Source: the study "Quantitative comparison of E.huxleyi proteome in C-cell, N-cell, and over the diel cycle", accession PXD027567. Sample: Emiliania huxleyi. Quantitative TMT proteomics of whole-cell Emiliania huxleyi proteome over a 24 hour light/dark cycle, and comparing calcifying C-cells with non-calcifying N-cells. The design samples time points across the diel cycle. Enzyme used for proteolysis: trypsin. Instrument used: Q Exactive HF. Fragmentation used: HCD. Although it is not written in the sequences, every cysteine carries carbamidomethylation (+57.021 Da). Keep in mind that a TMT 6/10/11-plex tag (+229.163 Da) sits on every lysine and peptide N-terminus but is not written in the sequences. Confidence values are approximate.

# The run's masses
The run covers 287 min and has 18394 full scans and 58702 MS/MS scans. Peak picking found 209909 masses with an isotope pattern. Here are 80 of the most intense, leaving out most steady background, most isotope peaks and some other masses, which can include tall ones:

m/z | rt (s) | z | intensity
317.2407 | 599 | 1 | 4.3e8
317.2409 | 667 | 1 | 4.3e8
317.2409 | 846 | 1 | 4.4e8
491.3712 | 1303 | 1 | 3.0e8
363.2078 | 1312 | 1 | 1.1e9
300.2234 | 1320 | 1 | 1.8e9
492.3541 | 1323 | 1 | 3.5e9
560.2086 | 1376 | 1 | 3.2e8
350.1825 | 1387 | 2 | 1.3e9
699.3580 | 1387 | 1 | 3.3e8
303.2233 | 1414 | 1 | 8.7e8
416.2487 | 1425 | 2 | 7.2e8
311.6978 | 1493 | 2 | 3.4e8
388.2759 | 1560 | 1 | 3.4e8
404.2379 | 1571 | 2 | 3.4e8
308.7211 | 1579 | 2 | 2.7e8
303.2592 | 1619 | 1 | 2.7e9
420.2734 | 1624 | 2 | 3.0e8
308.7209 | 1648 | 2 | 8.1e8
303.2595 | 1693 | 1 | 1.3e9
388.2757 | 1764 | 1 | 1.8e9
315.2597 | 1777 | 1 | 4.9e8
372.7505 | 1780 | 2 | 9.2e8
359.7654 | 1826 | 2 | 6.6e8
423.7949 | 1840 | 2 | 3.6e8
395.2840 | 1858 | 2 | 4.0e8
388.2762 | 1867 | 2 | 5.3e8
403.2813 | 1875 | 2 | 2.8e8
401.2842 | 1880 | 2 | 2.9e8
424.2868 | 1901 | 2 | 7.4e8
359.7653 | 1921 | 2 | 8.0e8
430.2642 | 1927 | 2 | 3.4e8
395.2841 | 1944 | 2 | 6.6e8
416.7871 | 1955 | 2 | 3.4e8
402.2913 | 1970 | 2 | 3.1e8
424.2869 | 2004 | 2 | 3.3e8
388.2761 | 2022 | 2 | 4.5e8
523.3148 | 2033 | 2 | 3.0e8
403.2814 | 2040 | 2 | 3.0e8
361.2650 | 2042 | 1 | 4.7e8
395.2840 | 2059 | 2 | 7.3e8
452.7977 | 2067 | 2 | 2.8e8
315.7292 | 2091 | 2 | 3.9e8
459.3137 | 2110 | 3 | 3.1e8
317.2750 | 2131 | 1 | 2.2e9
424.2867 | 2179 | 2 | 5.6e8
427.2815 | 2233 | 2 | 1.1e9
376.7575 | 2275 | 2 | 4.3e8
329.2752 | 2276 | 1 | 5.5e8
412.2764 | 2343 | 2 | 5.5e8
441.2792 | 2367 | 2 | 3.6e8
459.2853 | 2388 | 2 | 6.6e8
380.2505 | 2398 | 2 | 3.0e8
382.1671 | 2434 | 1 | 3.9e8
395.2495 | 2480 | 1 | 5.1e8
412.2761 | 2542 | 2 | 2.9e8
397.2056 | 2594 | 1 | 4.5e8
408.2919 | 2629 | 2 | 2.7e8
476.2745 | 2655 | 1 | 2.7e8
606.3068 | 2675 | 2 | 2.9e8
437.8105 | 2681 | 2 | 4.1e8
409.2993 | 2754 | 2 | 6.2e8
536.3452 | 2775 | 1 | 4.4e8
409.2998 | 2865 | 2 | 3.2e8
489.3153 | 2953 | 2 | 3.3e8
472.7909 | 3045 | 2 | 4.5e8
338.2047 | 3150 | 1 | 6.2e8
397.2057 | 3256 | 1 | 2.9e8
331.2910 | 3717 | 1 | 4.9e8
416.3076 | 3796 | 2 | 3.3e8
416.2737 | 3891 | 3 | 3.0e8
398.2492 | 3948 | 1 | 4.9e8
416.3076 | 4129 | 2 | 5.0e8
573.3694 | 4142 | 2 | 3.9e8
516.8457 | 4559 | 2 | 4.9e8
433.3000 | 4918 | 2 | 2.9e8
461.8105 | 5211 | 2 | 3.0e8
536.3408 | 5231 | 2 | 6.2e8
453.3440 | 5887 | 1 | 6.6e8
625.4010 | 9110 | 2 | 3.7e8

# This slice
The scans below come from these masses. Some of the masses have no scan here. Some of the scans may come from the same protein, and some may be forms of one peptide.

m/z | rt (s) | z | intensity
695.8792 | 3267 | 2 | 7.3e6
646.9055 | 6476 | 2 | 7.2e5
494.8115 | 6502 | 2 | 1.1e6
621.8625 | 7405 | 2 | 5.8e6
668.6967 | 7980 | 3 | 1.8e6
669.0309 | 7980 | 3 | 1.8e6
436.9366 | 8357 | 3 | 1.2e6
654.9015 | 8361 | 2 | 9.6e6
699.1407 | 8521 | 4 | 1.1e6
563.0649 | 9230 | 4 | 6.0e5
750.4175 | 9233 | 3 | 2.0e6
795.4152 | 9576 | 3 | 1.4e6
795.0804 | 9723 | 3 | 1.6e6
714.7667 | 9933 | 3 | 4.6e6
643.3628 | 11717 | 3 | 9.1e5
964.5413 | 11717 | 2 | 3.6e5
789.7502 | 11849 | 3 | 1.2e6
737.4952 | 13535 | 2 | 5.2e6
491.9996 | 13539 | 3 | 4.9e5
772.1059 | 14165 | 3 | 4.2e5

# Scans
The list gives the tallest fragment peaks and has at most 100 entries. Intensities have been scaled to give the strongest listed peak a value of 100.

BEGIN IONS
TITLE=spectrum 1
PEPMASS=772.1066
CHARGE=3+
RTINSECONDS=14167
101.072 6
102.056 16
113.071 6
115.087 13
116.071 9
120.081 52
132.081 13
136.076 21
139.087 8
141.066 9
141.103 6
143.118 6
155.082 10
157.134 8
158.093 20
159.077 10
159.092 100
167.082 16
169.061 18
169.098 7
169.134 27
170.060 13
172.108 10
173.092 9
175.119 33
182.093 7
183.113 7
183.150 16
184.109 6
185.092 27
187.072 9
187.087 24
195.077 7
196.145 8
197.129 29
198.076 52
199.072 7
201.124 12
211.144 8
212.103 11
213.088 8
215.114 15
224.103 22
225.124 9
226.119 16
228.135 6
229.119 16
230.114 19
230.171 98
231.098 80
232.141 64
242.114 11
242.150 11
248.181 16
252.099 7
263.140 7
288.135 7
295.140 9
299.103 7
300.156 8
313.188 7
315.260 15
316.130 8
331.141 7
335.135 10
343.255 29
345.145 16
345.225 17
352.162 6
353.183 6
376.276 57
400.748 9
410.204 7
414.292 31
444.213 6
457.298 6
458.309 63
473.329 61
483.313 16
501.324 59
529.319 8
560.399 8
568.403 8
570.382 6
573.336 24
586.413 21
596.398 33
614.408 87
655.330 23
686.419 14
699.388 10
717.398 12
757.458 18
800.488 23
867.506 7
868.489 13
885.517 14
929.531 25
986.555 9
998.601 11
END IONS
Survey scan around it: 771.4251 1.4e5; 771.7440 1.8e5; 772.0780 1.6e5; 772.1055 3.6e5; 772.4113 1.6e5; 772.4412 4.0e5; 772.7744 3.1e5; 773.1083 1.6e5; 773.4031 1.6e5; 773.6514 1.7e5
ID: IASLWEGTTQIQALDLLGR
Certainty: very strong
Interpreted peaks:
ion	m/z
Imm-W	159.092
intact tag	230.171
b4	614.408
y2	232.141
y4	458.309
a3	473.329
b3	501.324
y1	175.119
b4-H2O	596.398
b2	414.292
b1	343.255
b6	929.531
y5	573.336
b5	800.488
a4	586.413
y1-NH3	158.093
int. TQ	230.114
y7	757.458
int. EG-H2O	169.061
y3	345.225
b3-H2O	483.313
Imm-E	102.056
int. LD	229.119
a1	315.260
y2-NH3	215.114
y6	686.419
y8	885.517
y8-NH3	868.489
int. SL	201.124
int. QI	242.150
y9	998.601
int. TQ-H2O	212.103
int. AS	159.077
int. AS-H2O	141.066
b7	986.555
int. EG	187.072
int. WE	316.130
int. ALD	300.156
y8-H2O	867.506
int. WE-CO	288.135
int. SL-H2O	183.113
int. IQA	313.188
Imm-Q	101.072

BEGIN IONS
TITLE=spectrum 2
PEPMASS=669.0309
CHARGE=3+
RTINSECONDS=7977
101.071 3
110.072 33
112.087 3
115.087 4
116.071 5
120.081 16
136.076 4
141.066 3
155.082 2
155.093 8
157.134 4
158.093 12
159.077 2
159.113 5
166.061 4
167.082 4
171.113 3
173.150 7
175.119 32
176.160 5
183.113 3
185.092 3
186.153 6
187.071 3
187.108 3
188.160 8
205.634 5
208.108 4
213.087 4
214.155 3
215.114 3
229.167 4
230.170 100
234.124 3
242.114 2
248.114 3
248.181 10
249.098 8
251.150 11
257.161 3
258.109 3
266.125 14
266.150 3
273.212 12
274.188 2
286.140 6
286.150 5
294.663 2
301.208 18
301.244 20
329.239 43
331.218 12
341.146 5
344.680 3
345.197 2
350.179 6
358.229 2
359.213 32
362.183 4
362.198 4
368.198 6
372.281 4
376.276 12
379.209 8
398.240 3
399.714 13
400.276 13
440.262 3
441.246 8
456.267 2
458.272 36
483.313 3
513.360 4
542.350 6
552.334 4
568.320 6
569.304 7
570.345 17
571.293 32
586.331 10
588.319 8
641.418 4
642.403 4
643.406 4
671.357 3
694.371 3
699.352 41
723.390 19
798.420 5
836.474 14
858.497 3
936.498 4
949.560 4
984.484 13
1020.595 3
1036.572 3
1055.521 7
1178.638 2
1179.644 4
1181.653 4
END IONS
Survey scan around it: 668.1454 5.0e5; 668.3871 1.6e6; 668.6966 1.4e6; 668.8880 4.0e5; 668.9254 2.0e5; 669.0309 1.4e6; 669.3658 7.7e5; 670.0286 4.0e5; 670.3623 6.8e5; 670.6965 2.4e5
ID: EPDQVADAIIHQPSVR selected as M+1
Certainty: very strong
Interpreted peaks:
ion	m/z
intact tag	230.170
b4	699.352
y4	458.272
Imm-H	110.072
b3	571.293
y1	175.119
b1	359.213
y6	723.390
y7	836.474
b7	984.484
y1-NH3	158.093
a1	331.218
y5	586.331
int. IHQ	379.209
y4-NH3	441.246
b8	1055.521
y5-NH3	569.304
y10++	568.320
int. VAD	286.140
b5	798.420
int. PDQ	341.146
y6++	362.198
y8	949.560
Imm-R-NH3	112.087
Imm-Q	101.071
y4-H2O	440.262
int. ADA	258.109
y2-NH3	257.161
a4	671.357
y9	1020.595
b2	456.267
y2	274.188

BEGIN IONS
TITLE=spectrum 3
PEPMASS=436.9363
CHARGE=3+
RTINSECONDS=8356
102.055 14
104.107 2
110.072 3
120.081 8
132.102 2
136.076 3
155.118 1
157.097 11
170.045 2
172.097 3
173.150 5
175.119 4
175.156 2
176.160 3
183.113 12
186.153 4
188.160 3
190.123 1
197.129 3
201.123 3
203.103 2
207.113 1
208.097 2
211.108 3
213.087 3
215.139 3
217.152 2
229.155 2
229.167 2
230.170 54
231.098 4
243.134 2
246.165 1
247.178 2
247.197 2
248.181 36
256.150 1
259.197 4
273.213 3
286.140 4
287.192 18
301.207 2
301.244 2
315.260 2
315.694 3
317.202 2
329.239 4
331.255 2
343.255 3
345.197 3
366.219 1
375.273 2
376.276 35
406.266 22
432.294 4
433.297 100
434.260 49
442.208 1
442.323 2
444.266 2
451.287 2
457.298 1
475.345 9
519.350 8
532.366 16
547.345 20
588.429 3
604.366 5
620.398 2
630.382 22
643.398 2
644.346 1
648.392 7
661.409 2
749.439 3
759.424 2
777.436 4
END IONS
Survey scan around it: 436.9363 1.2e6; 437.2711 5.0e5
ID: GFLTEVGK
Certainty: very strong
Interpreted peaks:
ion	m/z
y2	433.297
intact tag	230.170
b2	434.260
y1	376.276
a2	406.266
b4-H2O	630.382
b3	547.345
b1	287.192
y3	532.366
Imm-E	102.055
int. VG	157.097
a3	519.350
Imm-F	120.081
b4	648.392
int. EVG	286.140
b5	777.436
int. TE	231.098
a1	259.197
int. LT	215.139
a5	749.439
int. TE-H2O	213.087
int. LT-H2O	197.129
y4-H2O	643.398
a4	620.398
int. TE-CO	203.103
y4	661.409
y2++	217.152
b5-H2O	759.424

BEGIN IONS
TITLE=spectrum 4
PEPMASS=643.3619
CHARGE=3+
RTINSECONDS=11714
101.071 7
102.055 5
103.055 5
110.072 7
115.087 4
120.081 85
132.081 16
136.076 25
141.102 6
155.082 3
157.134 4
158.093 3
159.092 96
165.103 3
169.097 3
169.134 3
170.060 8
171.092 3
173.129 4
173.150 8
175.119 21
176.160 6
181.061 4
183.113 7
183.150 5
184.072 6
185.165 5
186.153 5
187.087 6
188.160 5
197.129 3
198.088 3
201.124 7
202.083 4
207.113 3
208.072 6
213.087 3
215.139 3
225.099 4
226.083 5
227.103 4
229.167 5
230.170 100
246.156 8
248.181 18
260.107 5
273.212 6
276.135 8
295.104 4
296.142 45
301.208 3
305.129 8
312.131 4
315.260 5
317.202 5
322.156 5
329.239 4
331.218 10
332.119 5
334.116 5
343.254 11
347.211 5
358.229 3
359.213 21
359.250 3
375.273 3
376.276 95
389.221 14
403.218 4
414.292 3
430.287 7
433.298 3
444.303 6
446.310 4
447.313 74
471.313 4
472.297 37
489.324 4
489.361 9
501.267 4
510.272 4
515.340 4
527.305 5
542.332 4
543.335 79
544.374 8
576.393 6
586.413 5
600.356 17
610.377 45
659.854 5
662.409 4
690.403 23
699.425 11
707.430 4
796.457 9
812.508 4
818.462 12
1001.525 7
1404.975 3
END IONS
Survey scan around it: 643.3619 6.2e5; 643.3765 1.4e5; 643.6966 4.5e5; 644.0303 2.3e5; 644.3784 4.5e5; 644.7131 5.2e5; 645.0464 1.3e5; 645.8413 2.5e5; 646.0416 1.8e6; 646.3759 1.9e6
ID: ELAFQNSLWYAK
Certainty: very strong
Interpreted peaks:
ion	m/z
intact tag	230.170
Imm-W	159.092
y1	376.276
Imm-F	120.081
b3	543.335
y2	447.313
y3	610.377
b2	472.297
Imm-Y	136.076
b4	690.403
b1	359.213
b5	818.462
a1	331.218
y4	796.457
int. FQ	276.135
Imm-Q	101.071
int. SL-H2O	183.113
b7-H2O	1001.525
y2-NH3	430.287
int. SL	201.124
a2	444.303
int. NS-H2O	184.072
Imm-E	102.055
int. NS	202.083
int. SL-CO	173.129
a3	515.340
a4	662.409
y1-NH3	359.250

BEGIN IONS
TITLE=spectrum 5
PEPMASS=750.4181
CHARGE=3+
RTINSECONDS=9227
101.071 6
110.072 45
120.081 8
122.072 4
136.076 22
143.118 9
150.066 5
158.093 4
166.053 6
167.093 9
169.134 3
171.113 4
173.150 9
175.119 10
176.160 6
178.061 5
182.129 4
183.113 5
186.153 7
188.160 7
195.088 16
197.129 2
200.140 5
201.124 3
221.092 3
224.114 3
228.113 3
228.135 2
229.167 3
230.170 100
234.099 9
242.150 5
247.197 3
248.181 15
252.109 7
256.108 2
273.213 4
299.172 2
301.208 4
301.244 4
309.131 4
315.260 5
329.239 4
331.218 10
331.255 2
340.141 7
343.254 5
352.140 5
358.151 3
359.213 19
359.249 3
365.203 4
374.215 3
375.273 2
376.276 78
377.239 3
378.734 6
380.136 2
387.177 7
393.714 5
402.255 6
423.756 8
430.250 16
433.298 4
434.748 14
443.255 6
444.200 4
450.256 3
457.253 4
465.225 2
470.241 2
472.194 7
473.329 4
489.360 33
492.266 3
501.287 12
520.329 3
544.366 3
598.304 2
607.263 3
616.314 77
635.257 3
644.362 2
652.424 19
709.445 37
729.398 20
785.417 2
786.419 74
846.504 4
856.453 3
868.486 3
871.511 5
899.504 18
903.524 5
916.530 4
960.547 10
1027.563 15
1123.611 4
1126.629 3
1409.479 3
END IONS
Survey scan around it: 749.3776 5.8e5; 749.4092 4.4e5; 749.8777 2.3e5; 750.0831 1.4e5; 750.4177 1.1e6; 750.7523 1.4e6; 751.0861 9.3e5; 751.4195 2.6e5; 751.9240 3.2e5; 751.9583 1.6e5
ID: EAADLGIQVYGGHGYIK
Certainty: very strong
Interpreted peaks:
ion	m/z
intact tag	230.170
y1	376.276
b4	616.314
b6	786.419
Imm-H	110.072
y4	709.445
y2	489.360
Imm-Y	136.076
b5	729.398
y3	652.424
b1	359.213
b7	899.504
b2	430.250
int. GH	195.088
b8	1027.563
b3	501.287
y7	960.547
a1	331.218
int. LG-CO	143.118
int. GH-CO	167.093
y5++	423.756
int. GGH	252.109
Imm-Q	101.071
a2	402.255
a7	871.511
int. IQ	242.150
y6	903.524
int. QV-CO	200.140
y8	1123.611
int. GGHG	309.131
int. LG	171.113
y5	846.504
int. HGY	358.151
y1-NH3	359.249
b9	1126.629
int. YG	221.092
int. GIQ	299.172
int. QV	228.135
b4-H2O	598.304

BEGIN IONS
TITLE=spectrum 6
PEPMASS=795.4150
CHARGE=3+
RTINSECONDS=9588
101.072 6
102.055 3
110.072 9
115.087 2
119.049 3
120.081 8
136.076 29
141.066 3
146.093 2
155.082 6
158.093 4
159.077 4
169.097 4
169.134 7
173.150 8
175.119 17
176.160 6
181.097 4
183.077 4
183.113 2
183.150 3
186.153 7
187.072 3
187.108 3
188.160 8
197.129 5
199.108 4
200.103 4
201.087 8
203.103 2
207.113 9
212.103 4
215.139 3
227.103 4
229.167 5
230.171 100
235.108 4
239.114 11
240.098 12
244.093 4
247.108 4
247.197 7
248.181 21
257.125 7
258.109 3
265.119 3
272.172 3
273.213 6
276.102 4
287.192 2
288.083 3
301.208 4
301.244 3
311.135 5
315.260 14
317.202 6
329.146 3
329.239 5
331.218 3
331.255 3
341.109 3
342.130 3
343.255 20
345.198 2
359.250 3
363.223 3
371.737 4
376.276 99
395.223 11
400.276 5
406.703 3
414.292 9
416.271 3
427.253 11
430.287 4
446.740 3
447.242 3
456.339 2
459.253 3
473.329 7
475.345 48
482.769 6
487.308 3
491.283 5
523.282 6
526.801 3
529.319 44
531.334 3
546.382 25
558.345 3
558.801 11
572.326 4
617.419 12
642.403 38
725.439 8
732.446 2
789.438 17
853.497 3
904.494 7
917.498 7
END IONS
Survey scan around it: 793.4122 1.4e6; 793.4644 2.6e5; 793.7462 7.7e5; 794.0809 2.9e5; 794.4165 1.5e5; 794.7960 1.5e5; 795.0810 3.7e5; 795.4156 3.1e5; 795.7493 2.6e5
ID: IADLM[Oxidation]QQAEYAGDDAAVK selected as M+1
Certainty: very strong
Interpreted peaks:
ion	m/z
intact tag	230.171
y1	376.276
y2	475.345
b3	529.319
b4	642.403
Imm-Y	136.076
y3	546.382
b1	343.255
b5	789.438
a1	315.260
y4	617.419
int. YA-CO	207.113
b2	414.292
b5-CH4SO	725.439
int. AE	201.087
y7	904.494
b6	917.498
int. QQ	257.125
Imm-Q	101.072
int. QAE-H2O	311.135
int. AGD	244.093
int. YA	235.108
int. M[Oxidation]Q	276.102
int. AE-H2O	183.077
int. QA	200.103
int. AD-CO	159.077
int. QAE	329.146
int. AD	187.072
int. GDD	288.083
Imm-E	102.055
int. DAA	258.109
y1-NH3	359.250
b6-CH4SO	853.497
y5	732.446

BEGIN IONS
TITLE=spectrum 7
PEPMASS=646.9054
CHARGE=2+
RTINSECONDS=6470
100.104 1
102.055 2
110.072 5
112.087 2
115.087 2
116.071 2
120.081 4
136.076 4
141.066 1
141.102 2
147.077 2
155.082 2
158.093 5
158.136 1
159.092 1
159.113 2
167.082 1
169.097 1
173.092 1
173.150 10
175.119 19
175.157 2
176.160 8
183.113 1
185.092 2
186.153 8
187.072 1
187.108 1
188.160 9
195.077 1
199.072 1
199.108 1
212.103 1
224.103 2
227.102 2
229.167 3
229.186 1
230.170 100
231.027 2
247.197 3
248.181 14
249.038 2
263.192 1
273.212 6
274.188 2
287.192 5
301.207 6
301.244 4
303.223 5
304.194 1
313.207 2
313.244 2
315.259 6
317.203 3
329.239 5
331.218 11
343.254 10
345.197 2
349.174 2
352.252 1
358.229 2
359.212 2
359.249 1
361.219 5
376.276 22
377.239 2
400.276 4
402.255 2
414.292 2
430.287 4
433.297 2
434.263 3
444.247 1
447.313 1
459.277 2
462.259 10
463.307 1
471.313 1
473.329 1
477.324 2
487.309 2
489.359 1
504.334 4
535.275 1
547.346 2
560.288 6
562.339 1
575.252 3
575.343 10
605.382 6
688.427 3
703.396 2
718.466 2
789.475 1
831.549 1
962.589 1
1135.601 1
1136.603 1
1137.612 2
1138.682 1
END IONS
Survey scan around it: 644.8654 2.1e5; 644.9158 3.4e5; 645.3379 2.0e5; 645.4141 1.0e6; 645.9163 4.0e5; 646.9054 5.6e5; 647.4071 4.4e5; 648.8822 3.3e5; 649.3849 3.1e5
ID: TMLLTQK
Certainty: very strong
Interpreted peaks:
ion	m/z
intact tag	230.170
y1	376.276
b1	331.218
b3	575.343
b2	462.259
y3	605.382
a1	303.223
y2	504.334
b4	688.427
a2	434.263
a3	547.346
y4	718.466
y2-NH3	487.309
b5	789.475
b2-H2O	444.247
y6	962.589
y1-NH3	359.249
y5	831.549

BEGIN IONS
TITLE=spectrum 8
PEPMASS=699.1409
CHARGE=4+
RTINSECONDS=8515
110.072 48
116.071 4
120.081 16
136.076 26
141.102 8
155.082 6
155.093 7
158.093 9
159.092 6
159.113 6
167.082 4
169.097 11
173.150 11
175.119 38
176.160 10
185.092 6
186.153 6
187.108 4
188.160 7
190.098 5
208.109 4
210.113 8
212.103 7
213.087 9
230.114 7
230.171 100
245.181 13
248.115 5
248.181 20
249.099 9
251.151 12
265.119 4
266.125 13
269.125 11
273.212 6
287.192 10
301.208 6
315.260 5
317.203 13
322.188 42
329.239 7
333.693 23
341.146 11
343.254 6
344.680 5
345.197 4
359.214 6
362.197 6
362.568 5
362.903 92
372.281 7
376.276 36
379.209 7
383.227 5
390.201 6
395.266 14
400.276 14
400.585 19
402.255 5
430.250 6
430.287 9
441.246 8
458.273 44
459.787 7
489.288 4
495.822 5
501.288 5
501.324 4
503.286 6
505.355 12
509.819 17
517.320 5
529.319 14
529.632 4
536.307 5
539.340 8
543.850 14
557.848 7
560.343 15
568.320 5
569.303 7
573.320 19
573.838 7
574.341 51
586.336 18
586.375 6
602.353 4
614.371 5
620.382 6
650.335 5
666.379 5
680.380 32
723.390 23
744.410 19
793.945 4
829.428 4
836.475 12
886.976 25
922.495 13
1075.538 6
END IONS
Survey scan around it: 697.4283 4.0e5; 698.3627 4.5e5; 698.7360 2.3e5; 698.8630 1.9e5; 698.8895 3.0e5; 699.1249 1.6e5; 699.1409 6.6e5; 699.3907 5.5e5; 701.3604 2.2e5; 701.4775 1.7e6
ID: SLSGSKEPDQVADAIIHQPSVR selected as M+1
Certainty: very strong
Interpreted peaks:
ion	m/z
intact tag	230.171
b4	574.341
Imm-H	110.072
y4	458.273
y1	175.119
b9++	680.380
b13++	886.976
y6	723.390
b10++	744.410
y5	586.336
b6++	509.819
b1	317.203
b14++	922.495
y7	836.475
int. PDQ	341.146
y1-NH3	158.093
b2	430.287
y4-NH3	441.246
y5-NH3	569.303
y10+++	379.209
y6++	362.197
b3	517.320
y10++	568.320
b11++	793.945

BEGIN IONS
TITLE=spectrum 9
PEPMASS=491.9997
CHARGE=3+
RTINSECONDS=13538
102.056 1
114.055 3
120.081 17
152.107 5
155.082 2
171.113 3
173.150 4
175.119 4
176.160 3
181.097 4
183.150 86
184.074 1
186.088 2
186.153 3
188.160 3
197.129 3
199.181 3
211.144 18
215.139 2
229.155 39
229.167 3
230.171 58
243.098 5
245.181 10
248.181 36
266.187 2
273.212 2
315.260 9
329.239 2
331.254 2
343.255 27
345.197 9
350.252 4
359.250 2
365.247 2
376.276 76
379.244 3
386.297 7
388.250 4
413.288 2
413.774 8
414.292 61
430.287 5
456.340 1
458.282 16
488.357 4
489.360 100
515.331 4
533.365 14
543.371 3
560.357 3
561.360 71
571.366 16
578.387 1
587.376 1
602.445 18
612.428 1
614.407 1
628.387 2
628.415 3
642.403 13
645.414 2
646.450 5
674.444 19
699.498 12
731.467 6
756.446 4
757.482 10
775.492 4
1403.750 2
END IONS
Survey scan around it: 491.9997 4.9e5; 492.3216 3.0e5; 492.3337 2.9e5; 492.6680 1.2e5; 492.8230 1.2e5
ID: LAFLTPILK
Certainty: very strong
Interpreted peaks:
ion	m/z
y2	489.360
int. PI-CO	183.150
y1	376.276
b3	561.360
b2	414.292
intact tag	230.171
b1	343.255
b4	674.444
int. PI	211.144
y3	602.445
Imm-F	120.081
a3	533.365
y4	699.498
b5-H2O	757.482
y2++	245.181
a1	315.260
a2	386.297
a4	646.450
y4++	350.252
b5	775.492
int. LT-H2O	197.129
y1-NH3	359.250
int. LT	215.139

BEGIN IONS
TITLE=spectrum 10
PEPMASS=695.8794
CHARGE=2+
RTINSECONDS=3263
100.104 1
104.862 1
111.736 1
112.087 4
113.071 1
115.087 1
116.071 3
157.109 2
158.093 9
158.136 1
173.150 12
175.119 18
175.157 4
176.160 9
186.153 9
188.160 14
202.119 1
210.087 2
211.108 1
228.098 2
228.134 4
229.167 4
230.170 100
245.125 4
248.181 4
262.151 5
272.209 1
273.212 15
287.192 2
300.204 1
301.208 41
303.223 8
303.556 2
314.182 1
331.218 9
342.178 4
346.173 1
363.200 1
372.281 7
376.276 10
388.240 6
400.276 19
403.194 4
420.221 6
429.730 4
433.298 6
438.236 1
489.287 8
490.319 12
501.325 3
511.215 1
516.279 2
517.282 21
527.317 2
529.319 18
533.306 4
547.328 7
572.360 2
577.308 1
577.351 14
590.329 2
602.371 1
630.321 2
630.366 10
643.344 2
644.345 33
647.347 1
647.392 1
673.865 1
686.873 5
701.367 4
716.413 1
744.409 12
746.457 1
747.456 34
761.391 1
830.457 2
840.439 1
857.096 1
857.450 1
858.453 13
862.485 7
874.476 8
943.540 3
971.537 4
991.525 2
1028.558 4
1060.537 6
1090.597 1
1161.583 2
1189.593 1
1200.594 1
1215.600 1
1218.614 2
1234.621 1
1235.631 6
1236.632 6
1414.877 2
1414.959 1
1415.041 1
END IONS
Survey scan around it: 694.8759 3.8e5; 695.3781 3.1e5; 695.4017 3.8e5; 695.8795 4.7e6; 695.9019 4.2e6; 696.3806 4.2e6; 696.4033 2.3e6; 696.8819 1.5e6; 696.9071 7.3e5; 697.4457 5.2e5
ID: TGELNNLGTSR
Certainty: very strong
Interpreted peaks:
ion	m/z
intact tag	230.170
b3	517.282
y1	175.119
b6	858.453
b5	744.409
b4	630.366
y1-NH3	158.093
b1	331.218
a3	489.287
y8	874.476
a1	303.223
y10	1060.537
b2	388.240
y4	420.221
precursor-H2O++	686.873
y2	262.151
b7	971.537
y5	533.306
b8	1028.558
int. LNN	342.178
y4-NH3	403.194
y2-NH3	245.125
Imm-R-NH3	112.087
a7	943.540
y6-NH3	630.321
a6	830.457
y5-NH3	516.279
y1-H2O	157.109
y3-NH3	346.173
b6-H2O	840.439
y3	363.200
y7	761.391
a4	602.371
y6	647.347
y8-NH3	857.450
a5	716.413

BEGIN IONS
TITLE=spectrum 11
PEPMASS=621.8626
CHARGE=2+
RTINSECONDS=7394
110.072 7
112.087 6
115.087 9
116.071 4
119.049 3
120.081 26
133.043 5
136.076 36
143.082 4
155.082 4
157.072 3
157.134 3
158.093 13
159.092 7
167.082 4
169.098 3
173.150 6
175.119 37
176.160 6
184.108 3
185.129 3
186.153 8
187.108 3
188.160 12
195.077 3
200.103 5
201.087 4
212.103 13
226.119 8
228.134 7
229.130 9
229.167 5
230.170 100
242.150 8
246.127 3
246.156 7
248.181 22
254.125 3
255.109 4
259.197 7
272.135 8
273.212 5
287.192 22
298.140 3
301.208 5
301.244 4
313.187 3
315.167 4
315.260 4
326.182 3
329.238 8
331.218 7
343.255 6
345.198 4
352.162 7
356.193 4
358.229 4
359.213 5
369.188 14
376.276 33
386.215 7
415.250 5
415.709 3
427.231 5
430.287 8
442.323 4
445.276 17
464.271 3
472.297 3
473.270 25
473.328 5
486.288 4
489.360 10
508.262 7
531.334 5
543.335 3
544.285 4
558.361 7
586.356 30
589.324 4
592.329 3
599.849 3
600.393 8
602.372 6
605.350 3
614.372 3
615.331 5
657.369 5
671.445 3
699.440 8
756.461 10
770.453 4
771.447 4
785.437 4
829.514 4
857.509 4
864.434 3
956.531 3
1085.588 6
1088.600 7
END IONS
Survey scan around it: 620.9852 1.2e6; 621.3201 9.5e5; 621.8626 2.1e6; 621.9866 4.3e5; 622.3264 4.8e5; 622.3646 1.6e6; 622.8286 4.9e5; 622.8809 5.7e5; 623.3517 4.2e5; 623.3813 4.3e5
ID: GWLIGTPNR
Certainty: very strong
Interpreted peaks:
ion	m/z
intact tag	230.170
y1	175.119
b3	586.356
b2	473.270
b1	287.192
a2	445.276
y3-NH3	369.188
y1-NH3	158.093
b5	756.461
b4	699.440
y2-NH3	272.135
a1	259.197
y3	386.215
Imm-W	159.092
a3	558.361
Imm-R-NH3	112.087
y6	657.369
y5	544.285
b6	857.509
y7	770.453
a6	829.514
y8	956.531
a4	671.445

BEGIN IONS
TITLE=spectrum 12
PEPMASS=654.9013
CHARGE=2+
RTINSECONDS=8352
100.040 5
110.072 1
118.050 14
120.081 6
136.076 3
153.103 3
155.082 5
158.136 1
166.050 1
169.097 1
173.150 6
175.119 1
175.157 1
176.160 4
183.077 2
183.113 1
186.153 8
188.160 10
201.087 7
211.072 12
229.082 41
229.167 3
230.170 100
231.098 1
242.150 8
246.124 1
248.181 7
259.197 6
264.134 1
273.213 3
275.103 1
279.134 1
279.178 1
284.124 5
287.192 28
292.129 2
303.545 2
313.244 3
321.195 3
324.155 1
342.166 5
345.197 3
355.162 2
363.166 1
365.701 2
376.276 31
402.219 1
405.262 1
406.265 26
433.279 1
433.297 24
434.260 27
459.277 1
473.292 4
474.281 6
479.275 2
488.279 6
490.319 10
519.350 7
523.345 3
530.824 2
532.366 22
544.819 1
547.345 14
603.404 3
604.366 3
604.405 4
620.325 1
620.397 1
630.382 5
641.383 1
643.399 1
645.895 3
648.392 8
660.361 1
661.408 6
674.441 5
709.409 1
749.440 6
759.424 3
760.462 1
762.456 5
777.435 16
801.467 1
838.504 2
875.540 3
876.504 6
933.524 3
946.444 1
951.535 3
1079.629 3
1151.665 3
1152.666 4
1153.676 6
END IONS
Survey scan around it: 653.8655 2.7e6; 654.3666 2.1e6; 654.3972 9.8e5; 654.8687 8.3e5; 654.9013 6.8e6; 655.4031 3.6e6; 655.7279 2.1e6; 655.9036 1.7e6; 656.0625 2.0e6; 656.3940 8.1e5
Same neutral mass as scan 3, at another charge and at about the same time. Shared peaks include that scan's b2, b3, b4, b5, y1, y2, y3 and y4.
ID: GFLTEVGK
Certainty: very strong
Interpreted peaks:
ion	m/z
intact tag	230.170
y1	376.276
b1	287.192
b2	434.260
a2	406.265
y2	433.297
y3	532.366
b5	777.435
b3	547.345
b4	648.392
a3	519.350
Imm-F	120.081
y4	661.408
a1	259.197
b6	876.504
a5	749.440
y5	762.456
b4-H2O	630.382
y6	875.540
b7	933.524
b5-H2O	759.424
precursor-H2O++	645.895
y4-H2O	643.399
a4	620.397
int. TE	231.098

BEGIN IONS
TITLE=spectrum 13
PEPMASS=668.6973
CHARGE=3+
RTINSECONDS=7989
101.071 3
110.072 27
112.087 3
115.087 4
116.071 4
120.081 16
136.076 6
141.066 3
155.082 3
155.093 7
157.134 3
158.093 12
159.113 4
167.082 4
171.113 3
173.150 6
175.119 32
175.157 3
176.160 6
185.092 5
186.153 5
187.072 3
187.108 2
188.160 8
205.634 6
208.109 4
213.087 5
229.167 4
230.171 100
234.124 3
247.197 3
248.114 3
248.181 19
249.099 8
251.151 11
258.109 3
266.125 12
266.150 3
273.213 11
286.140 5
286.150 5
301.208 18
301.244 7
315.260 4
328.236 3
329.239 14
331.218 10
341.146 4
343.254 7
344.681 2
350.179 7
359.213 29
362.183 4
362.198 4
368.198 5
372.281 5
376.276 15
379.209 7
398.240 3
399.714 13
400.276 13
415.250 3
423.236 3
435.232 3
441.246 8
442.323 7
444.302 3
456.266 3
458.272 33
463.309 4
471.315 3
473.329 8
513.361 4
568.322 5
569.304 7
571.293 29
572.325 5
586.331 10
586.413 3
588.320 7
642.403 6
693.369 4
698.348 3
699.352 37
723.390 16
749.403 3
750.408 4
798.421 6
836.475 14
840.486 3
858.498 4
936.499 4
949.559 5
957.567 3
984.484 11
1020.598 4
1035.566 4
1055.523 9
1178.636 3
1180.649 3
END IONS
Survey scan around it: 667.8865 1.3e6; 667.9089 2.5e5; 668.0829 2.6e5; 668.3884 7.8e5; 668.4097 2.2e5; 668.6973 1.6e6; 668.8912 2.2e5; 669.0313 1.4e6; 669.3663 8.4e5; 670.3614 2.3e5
ID: EPDQVADAIIHQPSVR
Certainty: very strong
Interpreted peaks:
ion	m/z
intact tag	230.171
b4	699.352
y4	458.272
y1	175.119
b3	571.293
b1	359.213
Imm-H	110.072
y6	723.390
y7	836.475
y1-NH3	158.093
b7	984.484
y5	586.331
a1	331.218
b8	1055.523
y4-NH3	441.246
y5-NH3	569.304
int. IHQ	379.209
b5	798.421
int. VAD	286.140
y8	949.559
y6++	362.198
int. PDQ	341.146
y9	1020.598
int. ADA	258.109
Imm-R-NH3	112.087
Imm-Q	101.071
b2	456.266

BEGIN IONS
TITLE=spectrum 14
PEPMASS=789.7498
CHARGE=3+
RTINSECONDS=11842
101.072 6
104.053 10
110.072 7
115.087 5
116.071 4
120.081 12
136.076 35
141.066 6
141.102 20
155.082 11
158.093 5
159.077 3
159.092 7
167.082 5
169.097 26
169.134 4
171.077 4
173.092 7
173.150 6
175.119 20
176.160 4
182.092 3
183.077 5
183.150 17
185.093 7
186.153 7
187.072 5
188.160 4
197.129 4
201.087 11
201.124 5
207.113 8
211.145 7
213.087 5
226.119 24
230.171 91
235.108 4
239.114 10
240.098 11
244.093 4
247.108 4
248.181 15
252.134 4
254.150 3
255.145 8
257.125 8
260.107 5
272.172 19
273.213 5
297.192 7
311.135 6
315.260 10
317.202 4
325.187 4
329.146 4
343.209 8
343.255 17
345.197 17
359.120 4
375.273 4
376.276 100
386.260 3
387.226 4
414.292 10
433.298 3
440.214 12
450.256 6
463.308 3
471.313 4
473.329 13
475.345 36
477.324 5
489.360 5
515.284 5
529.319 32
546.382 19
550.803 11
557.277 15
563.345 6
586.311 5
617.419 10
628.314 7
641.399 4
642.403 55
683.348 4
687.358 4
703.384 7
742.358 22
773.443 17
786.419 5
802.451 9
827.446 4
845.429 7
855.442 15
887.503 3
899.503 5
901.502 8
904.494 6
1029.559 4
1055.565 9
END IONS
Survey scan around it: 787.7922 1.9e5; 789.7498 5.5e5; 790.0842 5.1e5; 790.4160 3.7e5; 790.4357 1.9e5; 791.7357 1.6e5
ID: IADLMQQAEYAGDDAAVK
Certainty: very strong
Interpreted peaks:
ion	m/z
y1	376.276
intact tag	230.171
b4	642.403
y2	475.345
Imm-Y	136.076
b3	529.319
y3	546.382
b5	773.443
b1	343.255
b2	414.292
a1	315.260
Imm-M	104.053
y4	617.419
b6	901.502
Imm-Q	101.072
y7	904.494
int. QAE-H2O	311.135
int. QAE	329.146
b7	1029.559
int. AGD	244.093
int. AGDD	359.120

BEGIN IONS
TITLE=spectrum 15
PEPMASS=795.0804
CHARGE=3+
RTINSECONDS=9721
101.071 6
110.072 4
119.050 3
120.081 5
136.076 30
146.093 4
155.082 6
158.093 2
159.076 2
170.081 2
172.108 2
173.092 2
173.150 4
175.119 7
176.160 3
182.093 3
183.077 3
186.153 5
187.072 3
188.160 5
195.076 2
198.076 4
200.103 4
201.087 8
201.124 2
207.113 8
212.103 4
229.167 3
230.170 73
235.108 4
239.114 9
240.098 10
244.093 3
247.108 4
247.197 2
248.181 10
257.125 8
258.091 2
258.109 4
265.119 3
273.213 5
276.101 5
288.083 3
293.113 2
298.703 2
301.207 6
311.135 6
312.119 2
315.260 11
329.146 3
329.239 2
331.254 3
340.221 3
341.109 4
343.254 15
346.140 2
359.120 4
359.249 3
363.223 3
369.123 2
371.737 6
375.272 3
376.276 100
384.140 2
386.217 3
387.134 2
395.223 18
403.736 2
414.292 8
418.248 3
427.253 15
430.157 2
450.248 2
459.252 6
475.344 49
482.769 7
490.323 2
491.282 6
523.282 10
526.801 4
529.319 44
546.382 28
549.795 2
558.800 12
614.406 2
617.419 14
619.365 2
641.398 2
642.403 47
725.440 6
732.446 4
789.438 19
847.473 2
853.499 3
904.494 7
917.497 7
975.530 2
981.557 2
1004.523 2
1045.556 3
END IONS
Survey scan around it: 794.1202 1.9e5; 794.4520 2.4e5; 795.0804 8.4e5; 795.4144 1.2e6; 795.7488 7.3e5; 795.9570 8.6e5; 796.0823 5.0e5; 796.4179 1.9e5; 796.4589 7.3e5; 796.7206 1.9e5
Relative to scan 14, this peptide measures about 15.99 Da heavier. Shared peaks include that scan's b2, b3, b4, y1, y2, y3, y4 and y7. Moved by the same mass: scan 14's b5 to 789.438, b6 to 917.497, b7 to 1045.556.
ID: IADLM[Oxidation]QQAEYAGDDAAVK
Certainty: very strong
Interpreted peaks:
ion	m/z
y1	376.276
intact tag	230.170
y2	475.344
b4	642.403
b3	529.319
Imm-Y	136.076
y3	546.382
b5	789.438
b1	343.254
y4	617.419
a1	315.260
int. YA-CO	207.113
int. AE	201.087
b2	414.292
int. QQ	257.125
y7	904.494
b6	917.497
b5-CH4SO	725.440
Imm-Q	101.071
int. QAE-H2O	311.135
int. M[Oxidation]Q	276.101
int. AGDD	359.120
y5	732.446
int. QA	200.103
int. YA	235.108
int. DAA	258.109
y1-NH3	359.249
int. EY-CO	265.119
b6-CH4SO	853.499
int. AE-H2O	183.077
int. GDD	288.083
int. AGD	244.093
b7	1045.556
int. QAE	329.146
int. AD	187.072
y8	975.530
int. QA-CO	172.108
int. AE-CO	173.092
int. EY	293.113
int. AD-CO	159.076
b7-CH4SO	981.557
y6	847.473
a4	614.406

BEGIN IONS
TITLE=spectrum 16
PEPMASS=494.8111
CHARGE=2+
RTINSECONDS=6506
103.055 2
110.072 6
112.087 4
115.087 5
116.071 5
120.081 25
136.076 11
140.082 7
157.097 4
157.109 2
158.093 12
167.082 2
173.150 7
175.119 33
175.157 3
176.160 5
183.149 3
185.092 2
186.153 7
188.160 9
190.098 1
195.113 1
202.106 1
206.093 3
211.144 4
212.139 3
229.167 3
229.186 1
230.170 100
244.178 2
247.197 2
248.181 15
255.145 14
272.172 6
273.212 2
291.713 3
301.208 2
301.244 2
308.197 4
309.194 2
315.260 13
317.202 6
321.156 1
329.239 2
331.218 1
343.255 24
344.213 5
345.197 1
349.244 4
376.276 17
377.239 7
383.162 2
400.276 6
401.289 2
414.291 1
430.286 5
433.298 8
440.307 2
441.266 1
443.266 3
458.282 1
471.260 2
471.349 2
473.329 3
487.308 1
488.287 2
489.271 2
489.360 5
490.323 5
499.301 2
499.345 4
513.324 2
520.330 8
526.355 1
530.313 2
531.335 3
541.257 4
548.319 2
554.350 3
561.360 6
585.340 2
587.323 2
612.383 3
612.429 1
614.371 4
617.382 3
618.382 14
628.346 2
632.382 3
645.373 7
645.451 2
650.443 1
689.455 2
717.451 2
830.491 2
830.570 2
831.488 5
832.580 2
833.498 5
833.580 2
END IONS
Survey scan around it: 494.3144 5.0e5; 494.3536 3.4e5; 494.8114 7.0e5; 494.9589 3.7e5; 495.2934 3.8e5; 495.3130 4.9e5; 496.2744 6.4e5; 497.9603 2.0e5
ID: FLAGVPR
Certainty: very strong
Interpreted peaks:
ion	m/z
intact tag	230.170
y1	175.119
Imm-F	120.081
b4	618.382
y2-NH3	255.145
y1-NH3	158.093
b1	377.239
y2	272.172
b3	561.360
b2	490.323
a1	349.244
Imm-R-NH3	112.087
y6	612.383
y1-H2O	157.109
y5	499.301
b5	717.451
a5	689.455

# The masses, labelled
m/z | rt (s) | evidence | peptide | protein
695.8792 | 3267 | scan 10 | TGELNNLGTSR | Acyl-CoA dehydrogenase (A0A7S3SSN3)
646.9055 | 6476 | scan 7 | TMLLTQK | Acyl-CoA dehydrogenase (A0A7S3SSN3)
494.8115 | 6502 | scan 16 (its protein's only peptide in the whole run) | FLAGVPR | Serine hydrolase domain-containing protein (R1DN85) (rests on one peptide)
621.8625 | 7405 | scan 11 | GWLIGTPNR | Acyl-CoA dehydrogenase (A0A7S3SSN3)
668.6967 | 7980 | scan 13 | EPDQVADAIIHQPSVR | Acyl-CoA dehydrogenase (A0A7S3SSN3)
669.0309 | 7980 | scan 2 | EPDQVADAIIHQPSVR selected as M+1 | Acyl-CoA dehydrogenase (A0A7S3SSN3)
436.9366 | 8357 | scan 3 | GFLTEVGK | Acyl-CoA dehydrogenase (A0A7S3SSN3)
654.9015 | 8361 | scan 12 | GFLTEVGK | Acyl-CoA dehydrogenase (A0A7S3SSN3)
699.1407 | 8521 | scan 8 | SLSGSKEPDQVADAIIHQPSVR selected as M+1 | Acyl-CoA dehydrogenase (A0A7S3SSN3)
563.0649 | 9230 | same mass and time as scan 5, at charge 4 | EAADLGIQVYGGHGYIK | Acyl-CoA dehydrogenase (A0A7S3SSN3)
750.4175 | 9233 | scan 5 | EAADLGIQVYGGHGYIK | Acyl-CoA dehydrogenase (A0A7S3SSN3)
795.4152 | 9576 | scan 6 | IADLM[Oxidation]QQAEYAGDDAAVK selected as M+1 | Acyl-CoA dehydrogenase (A0A7S3SSN3)
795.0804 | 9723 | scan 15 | IADLM[Oxidation]QQAEYAGDDAAVK | Acyl-CoA dehydrogenase (A0A7S3SSN3)
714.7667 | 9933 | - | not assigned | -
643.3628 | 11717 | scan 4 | ELAFQNSLWYAK | Acyl-CoA dehydrogenase (A0A7S3SSN3)
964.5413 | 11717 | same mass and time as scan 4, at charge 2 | ELAFQNSLWYAK | Acyl-CoA dehydrogenase (A0A7S3SSN3)
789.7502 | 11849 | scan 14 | IADLMQQAEYAGDDAAVK | Acyl-CoA dehydrogenase (A0A7S3SSN3)
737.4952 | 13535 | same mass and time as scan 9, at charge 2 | LAFLTPILK | Acyl-CoA dehydrogenase (A0A7S3SSN3)
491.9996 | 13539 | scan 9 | LAFLTPILK | Acyl-CoA dehydrogenase (A0A7S3SSN3)
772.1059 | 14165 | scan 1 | IASLWEGTTQIQALDLLGR | Acyl-CoA dehydrogenase (A0A7S3SSN3)

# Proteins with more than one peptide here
- Scans 1, 2, 3, 4, 5, 6, 7, 8, 9, 10, 11, 12, 13, 14 and 15: 11 peptides of Acyl-CoA dehydrogenase (EHUX00137_LOCUS25978, A0A7S3SSN3). These scans cover residues 305-315, 337-345, 370-381, 388-416, 432-449, 455-488 and 501-519 of its 544 residues.